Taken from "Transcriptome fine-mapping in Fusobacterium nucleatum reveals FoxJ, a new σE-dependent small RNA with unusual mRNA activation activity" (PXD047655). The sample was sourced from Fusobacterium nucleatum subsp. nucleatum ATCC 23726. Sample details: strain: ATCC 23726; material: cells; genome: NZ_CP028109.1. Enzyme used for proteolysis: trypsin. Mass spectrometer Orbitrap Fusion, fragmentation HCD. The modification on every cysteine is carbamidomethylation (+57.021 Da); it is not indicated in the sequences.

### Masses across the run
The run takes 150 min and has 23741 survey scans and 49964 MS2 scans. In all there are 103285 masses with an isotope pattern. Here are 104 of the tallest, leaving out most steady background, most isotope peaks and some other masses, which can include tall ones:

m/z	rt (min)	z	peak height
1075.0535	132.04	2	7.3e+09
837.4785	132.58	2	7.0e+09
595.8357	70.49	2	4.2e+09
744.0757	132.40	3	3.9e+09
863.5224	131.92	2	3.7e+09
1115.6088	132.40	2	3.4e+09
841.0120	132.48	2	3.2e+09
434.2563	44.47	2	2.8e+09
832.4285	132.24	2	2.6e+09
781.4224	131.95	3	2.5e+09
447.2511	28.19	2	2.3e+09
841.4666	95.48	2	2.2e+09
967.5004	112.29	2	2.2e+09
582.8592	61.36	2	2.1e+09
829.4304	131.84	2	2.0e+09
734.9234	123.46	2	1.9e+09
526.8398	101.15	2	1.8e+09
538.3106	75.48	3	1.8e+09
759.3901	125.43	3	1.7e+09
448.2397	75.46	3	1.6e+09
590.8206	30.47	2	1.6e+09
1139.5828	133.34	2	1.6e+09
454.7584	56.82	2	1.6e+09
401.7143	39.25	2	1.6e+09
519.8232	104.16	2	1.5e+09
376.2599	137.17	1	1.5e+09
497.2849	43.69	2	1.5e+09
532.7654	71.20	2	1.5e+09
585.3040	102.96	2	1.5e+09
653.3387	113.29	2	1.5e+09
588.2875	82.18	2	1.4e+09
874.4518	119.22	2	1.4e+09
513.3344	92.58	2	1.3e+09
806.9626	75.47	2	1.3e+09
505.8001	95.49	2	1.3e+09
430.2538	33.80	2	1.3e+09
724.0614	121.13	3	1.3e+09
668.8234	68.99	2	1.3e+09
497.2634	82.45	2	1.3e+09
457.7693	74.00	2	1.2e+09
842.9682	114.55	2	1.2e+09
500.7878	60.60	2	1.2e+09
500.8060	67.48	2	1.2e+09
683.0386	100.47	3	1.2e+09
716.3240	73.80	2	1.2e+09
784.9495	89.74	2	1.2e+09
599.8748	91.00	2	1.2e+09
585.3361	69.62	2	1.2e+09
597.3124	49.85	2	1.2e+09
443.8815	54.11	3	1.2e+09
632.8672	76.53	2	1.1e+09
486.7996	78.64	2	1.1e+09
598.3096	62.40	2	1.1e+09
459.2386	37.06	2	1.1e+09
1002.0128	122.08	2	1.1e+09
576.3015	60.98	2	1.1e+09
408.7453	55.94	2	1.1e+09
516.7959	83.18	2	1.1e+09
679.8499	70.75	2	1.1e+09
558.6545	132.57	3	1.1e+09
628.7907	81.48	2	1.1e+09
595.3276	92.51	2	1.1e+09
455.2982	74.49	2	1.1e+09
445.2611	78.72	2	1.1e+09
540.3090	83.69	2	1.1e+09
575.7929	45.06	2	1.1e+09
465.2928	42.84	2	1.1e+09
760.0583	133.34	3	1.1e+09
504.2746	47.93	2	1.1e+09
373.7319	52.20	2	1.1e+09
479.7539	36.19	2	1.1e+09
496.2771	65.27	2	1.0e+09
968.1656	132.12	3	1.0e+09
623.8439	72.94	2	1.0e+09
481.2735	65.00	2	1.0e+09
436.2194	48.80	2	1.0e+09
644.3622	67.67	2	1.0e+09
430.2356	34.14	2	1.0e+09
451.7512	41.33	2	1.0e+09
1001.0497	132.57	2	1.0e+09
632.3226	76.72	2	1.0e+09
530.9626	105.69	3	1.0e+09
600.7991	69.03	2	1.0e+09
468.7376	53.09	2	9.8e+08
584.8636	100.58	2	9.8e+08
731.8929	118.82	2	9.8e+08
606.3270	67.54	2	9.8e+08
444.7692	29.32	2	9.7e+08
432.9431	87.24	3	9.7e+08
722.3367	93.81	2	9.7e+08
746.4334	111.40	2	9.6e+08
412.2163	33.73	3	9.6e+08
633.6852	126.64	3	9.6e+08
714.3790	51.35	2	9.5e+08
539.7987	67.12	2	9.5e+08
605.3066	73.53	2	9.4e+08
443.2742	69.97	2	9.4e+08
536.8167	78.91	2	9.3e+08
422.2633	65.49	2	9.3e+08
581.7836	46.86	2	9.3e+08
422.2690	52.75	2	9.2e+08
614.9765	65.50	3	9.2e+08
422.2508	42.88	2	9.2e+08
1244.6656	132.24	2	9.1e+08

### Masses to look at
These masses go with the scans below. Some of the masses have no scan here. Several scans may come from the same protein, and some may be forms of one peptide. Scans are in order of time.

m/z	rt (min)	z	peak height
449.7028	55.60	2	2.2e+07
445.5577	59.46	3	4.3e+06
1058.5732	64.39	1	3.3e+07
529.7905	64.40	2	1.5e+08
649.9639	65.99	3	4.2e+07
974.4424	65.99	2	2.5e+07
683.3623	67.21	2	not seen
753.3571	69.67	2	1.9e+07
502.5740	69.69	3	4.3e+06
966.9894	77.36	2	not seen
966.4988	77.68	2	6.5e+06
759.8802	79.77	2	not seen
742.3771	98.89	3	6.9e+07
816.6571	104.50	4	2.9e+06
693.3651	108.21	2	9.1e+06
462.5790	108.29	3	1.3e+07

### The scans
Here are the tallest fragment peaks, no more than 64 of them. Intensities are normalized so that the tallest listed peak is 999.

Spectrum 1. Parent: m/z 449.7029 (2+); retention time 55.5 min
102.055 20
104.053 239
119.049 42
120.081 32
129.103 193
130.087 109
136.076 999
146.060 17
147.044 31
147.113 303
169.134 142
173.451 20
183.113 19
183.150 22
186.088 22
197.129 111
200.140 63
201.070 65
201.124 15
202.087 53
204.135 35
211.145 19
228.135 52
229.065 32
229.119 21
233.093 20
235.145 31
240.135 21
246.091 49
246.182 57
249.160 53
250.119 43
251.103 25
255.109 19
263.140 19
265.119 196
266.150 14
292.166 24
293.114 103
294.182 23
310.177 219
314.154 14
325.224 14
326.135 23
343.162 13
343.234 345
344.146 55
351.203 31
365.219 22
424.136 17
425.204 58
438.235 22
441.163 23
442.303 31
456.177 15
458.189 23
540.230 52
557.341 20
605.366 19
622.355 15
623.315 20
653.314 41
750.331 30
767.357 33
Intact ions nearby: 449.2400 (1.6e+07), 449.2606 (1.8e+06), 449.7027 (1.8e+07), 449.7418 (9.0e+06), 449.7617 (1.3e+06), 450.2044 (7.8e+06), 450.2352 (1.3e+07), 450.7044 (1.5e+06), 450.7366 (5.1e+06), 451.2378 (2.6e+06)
Assignments: nothing assigned
Candidate: unassigned

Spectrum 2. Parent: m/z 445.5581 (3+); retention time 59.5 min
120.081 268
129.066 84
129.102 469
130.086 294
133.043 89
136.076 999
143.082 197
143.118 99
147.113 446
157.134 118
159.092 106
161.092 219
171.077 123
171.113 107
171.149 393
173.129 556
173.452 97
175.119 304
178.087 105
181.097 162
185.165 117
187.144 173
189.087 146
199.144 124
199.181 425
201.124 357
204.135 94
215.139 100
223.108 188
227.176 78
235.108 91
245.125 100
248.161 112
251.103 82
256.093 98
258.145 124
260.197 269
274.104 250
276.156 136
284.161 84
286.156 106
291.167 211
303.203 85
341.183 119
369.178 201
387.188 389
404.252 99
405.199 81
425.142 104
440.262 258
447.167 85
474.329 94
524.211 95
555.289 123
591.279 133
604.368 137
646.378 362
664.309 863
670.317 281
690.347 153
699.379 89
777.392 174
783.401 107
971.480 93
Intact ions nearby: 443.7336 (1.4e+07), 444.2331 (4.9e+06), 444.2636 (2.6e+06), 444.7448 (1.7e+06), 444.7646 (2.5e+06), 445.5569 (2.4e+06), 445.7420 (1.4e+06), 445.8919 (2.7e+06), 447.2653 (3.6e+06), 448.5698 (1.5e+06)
Assignments: 129.102 -> y1-H2O, 130.086 -> y1-NH3, 136.076 -> imm(Y), 147.113 -> y1, 223.108 -> a2, 251.103 -> b2, 303.203 -> y3, 425.142 -> internal N[+0.9840]DHG, 440.262 -> y4, 555.289 -> y5, 670.317 -> y6, 783.401 -> y7, 971.480 -> y9
Candidate: YSISTLN[+0.9840]DHGVK
P(correct): 99%

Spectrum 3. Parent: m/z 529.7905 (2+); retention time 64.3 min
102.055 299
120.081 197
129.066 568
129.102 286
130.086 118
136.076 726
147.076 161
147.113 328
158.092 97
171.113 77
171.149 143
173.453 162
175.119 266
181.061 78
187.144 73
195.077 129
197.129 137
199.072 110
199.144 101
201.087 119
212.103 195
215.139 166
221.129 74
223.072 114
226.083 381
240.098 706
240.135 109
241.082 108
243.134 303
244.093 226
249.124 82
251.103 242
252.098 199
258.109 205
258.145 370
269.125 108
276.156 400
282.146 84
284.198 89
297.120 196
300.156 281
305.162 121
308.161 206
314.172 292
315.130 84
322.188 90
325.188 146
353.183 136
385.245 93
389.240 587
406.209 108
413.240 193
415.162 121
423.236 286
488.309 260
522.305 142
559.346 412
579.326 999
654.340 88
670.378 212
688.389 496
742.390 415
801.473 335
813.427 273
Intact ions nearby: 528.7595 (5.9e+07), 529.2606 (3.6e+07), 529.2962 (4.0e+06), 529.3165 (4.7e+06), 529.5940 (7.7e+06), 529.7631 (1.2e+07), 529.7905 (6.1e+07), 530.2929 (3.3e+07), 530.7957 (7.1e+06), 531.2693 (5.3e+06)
Assignments: 102.055 -> a1, 129.102 -> y1-H2O, 130.086 -> y1-NH3, 147.113 -> y1, 240.098 -> b2-H2O, 241.082 -> b2-NH3, 258.109 -> b2, 258.145 -> y2-H2O, 276.156 -> y2, 282.146 -> internal EAV-H2O, 284.198 -> internal AVL, 300.156 -> internal EAV, 314.172 -> internal IEA, 353.183 -> b3-H2O, 389.240 -> y3, 413.240 -> internal IEAV, 488.309 -> y4, 559.346 -> y5, 670.378 -> y6-H2O, 688.389 -> y6, 801.473 -> y7
Candidate: EQIEAVLEK
P(correct): 99%
Probable second peptide in the scan: ENAYGVTFR (2+, m/z 528.76): 175.119 -> y1, 244.093 -> b2, 315.130 -> b3, 322.188 -> y2, 423.236 -> y3, 522.305 -> y4, 579.326 -> y5, 742.390 -> y6, 813.427 -> y7

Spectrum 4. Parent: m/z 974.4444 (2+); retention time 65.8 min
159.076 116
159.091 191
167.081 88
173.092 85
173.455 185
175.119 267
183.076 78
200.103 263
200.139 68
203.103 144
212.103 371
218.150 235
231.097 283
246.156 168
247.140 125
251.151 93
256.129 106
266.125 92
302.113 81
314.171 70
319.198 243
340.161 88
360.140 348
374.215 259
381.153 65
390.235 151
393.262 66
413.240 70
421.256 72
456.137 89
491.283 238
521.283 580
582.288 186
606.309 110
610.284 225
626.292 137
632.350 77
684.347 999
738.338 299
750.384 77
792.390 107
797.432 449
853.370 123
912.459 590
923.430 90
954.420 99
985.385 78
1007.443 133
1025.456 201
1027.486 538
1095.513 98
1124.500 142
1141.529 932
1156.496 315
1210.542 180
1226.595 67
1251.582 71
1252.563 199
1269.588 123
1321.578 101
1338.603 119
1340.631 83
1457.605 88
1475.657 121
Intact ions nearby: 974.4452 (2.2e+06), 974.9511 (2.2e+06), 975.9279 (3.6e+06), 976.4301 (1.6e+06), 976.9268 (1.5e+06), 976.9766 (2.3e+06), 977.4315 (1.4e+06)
Assignments: 159.091 -> imm(W), 200.139 -> y2-H2O, 203.103 -> a2, 218.150 -> y2, 231.097 -> b2, 319.198 -> y3, 360.140 -> b3, 381.153 -> internal HQD, 390.235 -> y4, 491.283 -> y5, 582.288 -> a5, 606.309 -> y6, 610.284 -> b5, 738.338 -> b6, 792.390 -> y7, 853.370 -> b7, 923.430 -> y8, 954.420 -> b8, 1007.443 -> b9-H2O, 1025.456 -> b9, 1095.513 -> y10, 1156.496 -> b10, 1210.542 -> y11, 1321.578 -> y12-NH3, 1338.603 -> y12, 1457.605 -> b12, 1475.657 -> y13
Candidate: TEELHQDTAMWDTATAK
P(correct): 99%

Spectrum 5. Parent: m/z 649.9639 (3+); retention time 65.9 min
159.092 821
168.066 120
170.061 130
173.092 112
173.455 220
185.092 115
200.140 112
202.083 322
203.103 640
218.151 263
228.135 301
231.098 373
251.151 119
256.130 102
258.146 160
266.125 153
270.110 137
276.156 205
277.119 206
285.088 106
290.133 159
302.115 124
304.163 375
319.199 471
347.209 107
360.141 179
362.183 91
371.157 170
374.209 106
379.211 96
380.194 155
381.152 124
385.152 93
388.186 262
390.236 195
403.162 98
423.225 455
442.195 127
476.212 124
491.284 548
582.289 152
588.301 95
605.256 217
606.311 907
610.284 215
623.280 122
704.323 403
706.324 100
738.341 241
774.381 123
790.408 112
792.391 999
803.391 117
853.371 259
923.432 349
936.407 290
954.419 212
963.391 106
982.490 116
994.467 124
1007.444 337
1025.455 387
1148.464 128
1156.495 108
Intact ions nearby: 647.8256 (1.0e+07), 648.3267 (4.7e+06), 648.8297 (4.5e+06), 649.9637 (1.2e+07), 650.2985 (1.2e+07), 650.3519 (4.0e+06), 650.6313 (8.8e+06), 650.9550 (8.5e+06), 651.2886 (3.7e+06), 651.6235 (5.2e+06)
Same neutral mass as scan 4, at another charge and at about the same time. The peaks in common include scan 4's b10, y2, y3, y4, y5, y6, y7 and y8.
Assignments: 159.092 -> imm(W), 173.092 -> internal TA, 200.140 -> y2-H2O, 203.103 -> a2, 218.151 -> y2, 231.098 -> b2, 251.151 -> internal LH, 266.125 -> internal HQ, 302.115 -> internal WD, 319.199 -> y3, 360.141 -> b3, 362.183 -> internal ELH-H2O, 379.211 -> internal LHQ, 380.194 -> internal ELH, 381.152 -> internal HQD, 385.152 -> internal WDT-H2O, 388.186 -> y7-NH3++, 390.236 -> y4, 403.162 -> internal WDT, 491.284 -> y5, 582.289 -> a5, 588.301 -> y6-H2O, 606.311 -> y6, 610.284 -> b5, 738.341 -> b6, 774.381 -> y7-H2O, 792.391 -> y7, 853.371 -> b7, 923.432 -> y8, 936.407 -> b8-H2O, 954.419 -> b8, 994.467 -> y9, 1007.444 -> b9-H2O, 1025.455 -> b9, 1156.495 -> b10
Candidate: TEELHQDTAMWDTATAK
P(correct): 99%
Probable second peptide in the scan: SSDCRDLENAVVEGDER (3+, m/z 650.96): 304.163 -> y2, 476.212 -> y4, 605.256 -> y5, 704.323 -> y6, 803.391 -> y7, 963.391 -> b8, 1148.464 -> b10

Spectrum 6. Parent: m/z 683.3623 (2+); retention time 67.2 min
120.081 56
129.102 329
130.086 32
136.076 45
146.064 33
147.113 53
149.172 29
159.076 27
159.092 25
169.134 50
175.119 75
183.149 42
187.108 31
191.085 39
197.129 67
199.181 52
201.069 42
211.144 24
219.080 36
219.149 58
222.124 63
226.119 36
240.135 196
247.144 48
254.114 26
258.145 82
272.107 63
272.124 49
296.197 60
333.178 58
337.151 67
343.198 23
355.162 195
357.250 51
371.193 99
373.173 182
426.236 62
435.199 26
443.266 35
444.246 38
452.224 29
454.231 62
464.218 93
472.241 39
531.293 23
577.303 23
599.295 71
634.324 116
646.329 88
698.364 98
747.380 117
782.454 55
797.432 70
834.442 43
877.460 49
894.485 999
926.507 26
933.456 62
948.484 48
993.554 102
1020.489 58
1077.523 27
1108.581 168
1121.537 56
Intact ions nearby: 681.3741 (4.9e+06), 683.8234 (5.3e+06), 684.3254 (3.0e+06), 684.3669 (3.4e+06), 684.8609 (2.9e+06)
Assignments: 120.081 -> imm(F), 136.076 -> imm(Y), 169.134 -> internal VP-CO, 175.119 -> y1, 197.129 -> internal VP, 219.149 -> internal VF-CO, 240.135 -> b2-H2O, 247.144 -> internal VF, 258.145 -> b2, 296.197 -> internal VPV, 343.198 -> internal KDV, 355.162 -> b3-H2O, 373.173 -> b3, 435.199 -> y3-NH3, 443.266 -> internal PVVF, 444.246 -> a4, 452.224 -> y3, 454.231 -> b4-H2O, 472.241 -> b4, 599.295 -> y4, 698.364 -> y5, 797.432 -> y6, 877.460 -> y7-NH3, 894.485 -> y7, 993.554 -> y8, 1108.581 -> y9
Candidate: EKDVPVVFYNR
P(correct): 99%
Probable second peptide in the scan: MSAENSIGIMGEK (2+, m/z 683.82): 147.113 -> y1, 219.080 -> b2, 333.178 -> y3, 464.218 -> y4, 577.303 -> y5, 634.324 -> y6, 834.442 -> y8, 948.484 -> y9, 1077.523 -> y10

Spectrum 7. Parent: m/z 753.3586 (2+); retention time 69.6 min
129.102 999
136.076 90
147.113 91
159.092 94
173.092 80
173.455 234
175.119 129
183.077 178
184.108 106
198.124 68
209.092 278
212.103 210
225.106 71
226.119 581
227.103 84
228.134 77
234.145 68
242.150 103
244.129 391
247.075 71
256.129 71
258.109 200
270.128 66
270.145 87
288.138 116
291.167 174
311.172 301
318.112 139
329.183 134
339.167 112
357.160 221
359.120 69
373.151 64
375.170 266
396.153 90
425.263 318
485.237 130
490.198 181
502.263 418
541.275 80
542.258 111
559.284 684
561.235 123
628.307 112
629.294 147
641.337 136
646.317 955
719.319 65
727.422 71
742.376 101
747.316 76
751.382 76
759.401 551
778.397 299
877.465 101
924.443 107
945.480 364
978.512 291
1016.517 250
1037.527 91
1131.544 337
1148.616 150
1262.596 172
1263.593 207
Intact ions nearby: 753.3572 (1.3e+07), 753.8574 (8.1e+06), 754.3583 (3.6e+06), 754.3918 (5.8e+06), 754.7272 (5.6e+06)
Assignments: 129.102 -> y1-H2O, 147.113 -> y1, 159.092 -> imm(W), 184.108 -> internal PN-CO, 212.103 -> internal PN, 226.119 -> b2-H2O, 227.103 -> b2-NH3, 234.145 -> y2, 244.129 -> b2, 247.075 -> internal MD, 291.167 -> y3, 318.112 -> internal MDA, 357.160 -> b3-H2O, 373.151 -> internal DAW, 375.170 -> b3, 485.237 -> y5-NH3, 490.198 -> b4, 502.263 -> y5, 541.275 -> y6-H2O, 542.258 -> y6-NH3, 559.284 -> y6, 561.235 -> b5, 628.307 -> y7-H2O, 629.294 -> y7-NH3, 646.317 -> y7, 719.319 -> a6, 742.376 -> y8-NH3, 747.316 -> b6, 759.401 -> y8, 945.480 -> y9, 1016.517 -> y10, 1131.544 -> y11, 1262.596 -> y12, 1263.593 -> y12 13C
Candidate: DKMDAWLSGPNGSK
P(correct): 99%

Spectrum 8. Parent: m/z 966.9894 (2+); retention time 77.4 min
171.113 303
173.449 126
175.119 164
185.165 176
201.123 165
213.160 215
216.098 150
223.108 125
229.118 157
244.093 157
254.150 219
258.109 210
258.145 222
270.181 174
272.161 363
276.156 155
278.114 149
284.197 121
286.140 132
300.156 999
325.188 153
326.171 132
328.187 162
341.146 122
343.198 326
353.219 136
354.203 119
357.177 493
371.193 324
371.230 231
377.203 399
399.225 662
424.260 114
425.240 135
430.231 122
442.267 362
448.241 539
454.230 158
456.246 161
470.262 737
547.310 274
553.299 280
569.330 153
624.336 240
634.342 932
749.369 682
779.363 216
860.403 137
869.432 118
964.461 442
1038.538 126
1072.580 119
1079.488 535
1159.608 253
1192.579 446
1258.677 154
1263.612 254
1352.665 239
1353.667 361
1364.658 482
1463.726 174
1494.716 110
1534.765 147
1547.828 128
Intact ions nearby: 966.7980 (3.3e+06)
Assignments: 171.113 -> internal VA, 185.165 -> internal IV-CO, 201.123 -> internal VT, 213.160 -> internal IV, 216.098 -> internal SQ, 229.118 -> internal DI, 244.093 -> internal QN[+0.9840], 258.145 -> y2-H2O, 270.181 -> internal VAV, 272.161 -> a3, 276.156 -> y2, 284.197 -> internal IVA, 300.156 -> b3, 328.187 -> internal DIV, 343.198 -> internal AVTA, 371.230 -> a4, 377.203 -> y3, 399.225 -> b4, 430.231 -> y4-H2O, 442.267 -> a5, 448.241 -> y4, 470.262 -> b5, 547.310 -> y5, 569.330 -> b6, 634.342 -> y6, 749.369 -> y7, 860.403 -> y8-NH3, 964.461 -> y9, 1079.488 -> y10, 1192.579 -> y11, 1263.612 -> y12, 1364.658 -> y13, 1463.726 -> y14, 1534.765 -> y15
Candidate: ADIVAVTAIDSQN[+0.9840]SVATEK
P(correct): 99%

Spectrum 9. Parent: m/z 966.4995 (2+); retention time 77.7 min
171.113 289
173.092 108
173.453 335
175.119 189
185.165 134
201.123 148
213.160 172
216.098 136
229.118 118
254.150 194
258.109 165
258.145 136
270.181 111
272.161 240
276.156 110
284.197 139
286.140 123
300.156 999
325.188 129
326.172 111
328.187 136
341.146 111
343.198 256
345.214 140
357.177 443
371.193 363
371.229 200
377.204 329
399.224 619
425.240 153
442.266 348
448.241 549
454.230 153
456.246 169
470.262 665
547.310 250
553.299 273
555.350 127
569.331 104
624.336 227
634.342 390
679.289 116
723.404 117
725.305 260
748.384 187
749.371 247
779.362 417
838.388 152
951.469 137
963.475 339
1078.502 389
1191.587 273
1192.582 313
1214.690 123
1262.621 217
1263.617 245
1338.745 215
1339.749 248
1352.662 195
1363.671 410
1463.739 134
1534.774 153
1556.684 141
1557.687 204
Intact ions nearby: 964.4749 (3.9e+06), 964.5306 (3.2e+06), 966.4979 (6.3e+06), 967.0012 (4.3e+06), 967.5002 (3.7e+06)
Against scan 8, the neutral mass is about 0.98 Da lighter. Recurring here: scan 8's b4, b5, b6, y2, y3, y4, y5 and y6. Shifted by that mass: scan 8's y7 to 748.384, y9 to 963.475, y10 to 1078.502, y11 to 1191.587, y12 to 1262.621.
Assignments: 171.113 -> internal VA, 173.092 -> internal TA, 185.165 -> internal IV-CO, 201.123 -> internal VT, 213.160 -> internal IV, 216.098 -> internal SQ, 229.118 -> internal DI, 258.145 -> y2-H2O, 270.181 -> internal VAV, 272.161 -> a3, 276.156 -> y2, 284.197 -> internal IVA, 300.156 -> b3, 328.187 -> internal DIV, 343.198 -> internal AVTA, 371.229 -> a4, 377.204 -> y3, 399.224 -> b4, 442.266 -> a5, 448.241 -> y4, 470.262 -> b5, 547.310 -> y5, 569.331 -> b6, 634.342 -> y6, 723.404 -> b8-H2O, 748.384 -> y7, 963.475 -> y9, 1078.502 -> y10, 1191.587 -> y11, 1192.582 -> y11 13C, 1262.621 -> y12, 1263.617 -> y12 13C, 1363.671 -> y13
Candidate: ADIVAVTAIDSQNSVATEK
P(correct): 99%

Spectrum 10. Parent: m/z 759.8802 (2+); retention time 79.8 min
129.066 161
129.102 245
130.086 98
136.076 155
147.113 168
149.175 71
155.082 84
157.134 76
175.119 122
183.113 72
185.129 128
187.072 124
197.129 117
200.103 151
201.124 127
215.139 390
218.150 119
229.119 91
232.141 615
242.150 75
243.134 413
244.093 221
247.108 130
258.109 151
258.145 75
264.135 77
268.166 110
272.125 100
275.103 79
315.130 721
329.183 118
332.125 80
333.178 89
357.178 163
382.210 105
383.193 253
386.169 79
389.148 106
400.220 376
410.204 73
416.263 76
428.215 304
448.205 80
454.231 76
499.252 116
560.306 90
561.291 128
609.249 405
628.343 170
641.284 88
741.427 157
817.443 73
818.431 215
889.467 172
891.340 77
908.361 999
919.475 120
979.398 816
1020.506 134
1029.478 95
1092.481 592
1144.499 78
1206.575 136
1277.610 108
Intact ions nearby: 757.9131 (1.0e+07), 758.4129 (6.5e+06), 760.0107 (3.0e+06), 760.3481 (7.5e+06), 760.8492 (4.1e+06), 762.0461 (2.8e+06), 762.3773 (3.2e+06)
Assignments: 129.102 -> y1-H2O, 130.086 -> y1-NH3, 147.113 -> y1, 201.124 -> y2-NH3, 215.139 -> a2, 218.150 -> y2, 243.134 -> b2, 333.178 -> y3, 400.220 -> y8-H2O++, 560.306 -> y5, 817.443 -> y8
Candidate: IEAGEMAGTVLNDAK
P(correct): 90%
Probable second peptide in the scan: AGADIIAPSDMMDGR (2+, m/z 760.35): 129.066 -> b2, 175.119 -> y1, 200.103 -> b3, 232.141 -> y2, 315.130 -> b4, 428.215 -> b5, 609.249 -> y5, 908.361 -> y8, 979.398 -> y9, 1092.481 -> y10

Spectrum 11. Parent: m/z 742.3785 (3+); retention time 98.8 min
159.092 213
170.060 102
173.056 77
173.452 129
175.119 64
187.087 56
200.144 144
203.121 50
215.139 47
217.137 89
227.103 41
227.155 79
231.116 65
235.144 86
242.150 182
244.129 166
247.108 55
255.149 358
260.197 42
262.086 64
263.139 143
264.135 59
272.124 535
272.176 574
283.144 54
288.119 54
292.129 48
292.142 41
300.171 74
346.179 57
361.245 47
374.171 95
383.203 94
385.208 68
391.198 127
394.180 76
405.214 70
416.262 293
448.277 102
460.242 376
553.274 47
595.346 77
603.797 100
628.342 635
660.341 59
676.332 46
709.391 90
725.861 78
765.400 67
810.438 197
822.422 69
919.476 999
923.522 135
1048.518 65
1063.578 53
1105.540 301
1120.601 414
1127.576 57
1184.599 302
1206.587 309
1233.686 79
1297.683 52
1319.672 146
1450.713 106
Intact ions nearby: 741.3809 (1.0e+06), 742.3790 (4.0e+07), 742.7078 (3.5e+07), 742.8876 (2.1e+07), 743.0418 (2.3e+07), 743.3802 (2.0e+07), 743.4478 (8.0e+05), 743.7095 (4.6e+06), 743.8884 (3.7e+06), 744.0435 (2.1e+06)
Assignments: 173.056 -> b2, 175.119 -> y1, 203.121 -> internal VM-CO, 215.139 -> internal LT, 227.103 -> internal EP, 231.116 -> internal VM, 235.144 -> internal YV-CO, 242.150 -> internal IQ, 244.129 -> a3, 263.139 -> internal YV, 264.135 -> internal QY-CO, 272.124 -> b3, 288.119 -> internal TGE, 292.129 -> internal QY, 292.142 -> internal PGH, 346.179 -> internal MLT, 383.203 -> y7++, 385.208 -> b4, 391.198 -> internal QYV, 394.180 -> internal YVM, 405.214 -> internal IQY, 416.262 -> y4, 460.242 -> y9++, 553.274 -> y11++, 603.797 -> y12++, 628.342 -> y6, 660.341 -> y13++, 676.332 -> b6, 725.861 -> y14++, 765.400 -> y7, 822.422 -> y8, 919.476 -> y9, 1048.518 -> y10, 1105.540 -> y11, 1206.587 -> y12, 1319.672 -> y13, 1450.713 -> y14
Candidate: DGVIQYVMLTGEPGHPDAVAR
P(correct): 90%

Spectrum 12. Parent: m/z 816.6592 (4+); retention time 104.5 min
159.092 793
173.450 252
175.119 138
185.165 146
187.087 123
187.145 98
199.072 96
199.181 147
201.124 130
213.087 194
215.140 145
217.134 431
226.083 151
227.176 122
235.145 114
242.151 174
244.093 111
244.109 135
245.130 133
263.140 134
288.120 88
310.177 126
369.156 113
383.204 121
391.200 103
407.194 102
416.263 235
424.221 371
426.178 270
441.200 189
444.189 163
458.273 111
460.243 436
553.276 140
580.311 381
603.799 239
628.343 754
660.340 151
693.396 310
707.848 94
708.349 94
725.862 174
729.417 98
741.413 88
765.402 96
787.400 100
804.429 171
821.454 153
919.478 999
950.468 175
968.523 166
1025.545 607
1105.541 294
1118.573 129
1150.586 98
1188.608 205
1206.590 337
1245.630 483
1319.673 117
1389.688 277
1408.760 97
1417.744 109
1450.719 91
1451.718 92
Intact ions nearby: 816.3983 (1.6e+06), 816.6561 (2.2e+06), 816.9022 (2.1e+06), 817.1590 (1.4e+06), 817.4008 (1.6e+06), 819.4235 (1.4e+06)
Against scan 11, the neutral mass is about 1038.49 Da heavier. Recurring here: scan 11's y11, y11++, y12, y12++, y13, y13++, y14 and y14++.
Assignments: 175.119 -> y1, 226.083 -> b2-H2O, 242.151 -> internal AVA, 244.093 -> b2, 288.120 -> internal TGE, 383.204 -> y7++, 391.200 -> internal QYV, 416.263 -> y4, 441.200 -> internal PDLD, 460.243 -> y9++, 553.276 -> y11++, 603.799 -> y12++, 628.343 -> y6, 660.340 -> y13++, 725.862 -> y14++, 765.402 -> y7, 919.478 -> y9, 1105.541 -> y11, 1206.590 -> y12, 1319.673 -> y13, 1450.719 -> y14, 1451.718 -> y14 13C
Candidate: ENPDLDLNKDGVIQYVMLTGEPGHPDAVAR
P(correct): 80%
Next best: ENPNLDLNKDGVIQYVMLTGEPGHPDAVAR selected as M+1 [5%]
More than one peptide fits the precursor and some of the fragments.
Probable second peptide in the scan: EAWGYGFQLGVNYK (2+, m/z 816.39): 310.177 -> y2, 424.221 -> y3, 444.189 -> b4, 580.311 -> y5, 693.396 -> y6, 821.454 -> y7, 968.523 -> y8, 1025.545 -> y9, 1188.608 -> y10, 1245.630 -> y11

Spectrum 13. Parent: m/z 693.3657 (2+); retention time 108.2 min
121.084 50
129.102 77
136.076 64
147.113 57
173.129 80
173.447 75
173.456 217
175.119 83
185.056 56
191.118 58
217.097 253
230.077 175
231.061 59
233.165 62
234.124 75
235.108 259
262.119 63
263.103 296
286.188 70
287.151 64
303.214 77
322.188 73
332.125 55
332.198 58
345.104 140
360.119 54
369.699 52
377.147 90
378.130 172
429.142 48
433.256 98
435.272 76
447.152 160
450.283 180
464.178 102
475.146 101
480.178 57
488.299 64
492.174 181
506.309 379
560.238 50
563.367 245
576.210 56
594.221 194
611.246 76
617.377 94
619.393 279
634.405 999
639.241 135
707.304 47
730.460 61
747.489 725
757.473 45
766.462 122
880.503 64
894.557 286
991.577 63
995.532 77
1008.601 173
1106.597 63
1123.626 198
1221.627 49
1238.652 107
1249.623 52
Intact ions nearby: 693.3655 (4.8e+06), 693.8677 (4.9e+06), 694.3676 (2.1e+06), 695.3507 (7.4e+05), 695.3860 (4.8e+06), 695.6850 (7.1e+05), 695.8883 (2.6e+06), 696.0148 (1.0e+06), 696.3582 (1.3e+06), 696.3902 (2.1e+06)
Assignments: 129.102 -> y1-H2O, 147.113 -> y1, 230.077 -> internal DN, 231.061 -> internal DD, 234.124 -> internal NF-CO, 235.108 -> a2, 262.119 -> internal NF, 263.103 -> b2, 286.188 -> y2-NH3, 303.214 -> y2, 332.198 -> internal FIA, 345.104 -> internal DDN, 360.119 -> b3-H2O, 377.147 -> internal DNF, 378.130 -> b3, 433.256 -> y3-NH3, 450.283 -> y3, 464.178 -> a4, 475.146 -> b4-NH3, 488.299 -> internal ALFR, 492.174 -> b4, 563.367 -> y4, 611.246 -> a5, 617.377 -> y5-NH3, 634.405 -> y5, 639.241 -> b5, 730.460 -> y6-NH3, 747.489 -> y6, 894.557 -> y7, 991.577 -> y8-NH3, 1008.601 -> y8, 1106.597 -> y9-NH3, 1123.626 -> y9, 1238.652 -> y10
Candidate: FDDNFIALFRK
P(correct): 99%

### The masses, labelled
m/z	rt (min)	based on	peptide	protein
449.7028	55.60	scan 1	unknown	-
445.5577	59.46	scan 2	YSISTLN[+0.9840]DHGVK	mglB
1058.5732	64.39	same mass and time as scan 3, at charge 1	EQIEAVLEK	mglB
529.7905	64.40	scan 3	EQIEAVLEK	mglB
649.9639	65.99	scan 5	TEELHQDTAMWDTATAK	mglB
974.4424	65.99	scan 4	TEELHQDTAMWDTATAK	mglB
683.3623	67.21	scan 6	EKDVPVVFYNR	mglB
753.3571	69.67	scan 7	DKMDAWLSGPNGSK	mglB
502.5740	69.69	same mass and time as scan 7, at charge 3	DKMDAWLSGPNGSK	mglB
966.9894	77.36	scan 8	ADIVAVTAIDSQN[+0.9840]SVATEK	mglB
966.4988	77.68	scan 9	ADIVAVTAIDSQNSVATEK	mglB
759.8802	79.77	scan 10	IEAGEMAGTVLNDAK	mglB
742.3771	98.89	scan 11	DGVIQYVMLTGEPGHPDAVAR	mglB
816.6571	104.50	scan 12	ENPDLDLNKDGVIQYVMLTGEPGHPDAVAR (uncertain)	mglB, if the peptide is right
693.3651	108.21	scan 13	FDDNFIALFRK	mglB
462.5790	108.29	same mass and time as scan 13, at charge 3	FDDNFIALFRK	mglB

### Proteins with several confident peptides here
- Scans 2, 3, 4, 5, 6, 7, 8, 9, 10, 11 and 13: 9 peptides of D-galactose/methyl-galactoside binding periplasmic protein MglB (mglB, D5RD12). These scans cover residues 46-56, 66-93, 117-127, 173-193, 196-238 and 279-293 of its 341 residues. Scan 12 may belong here too.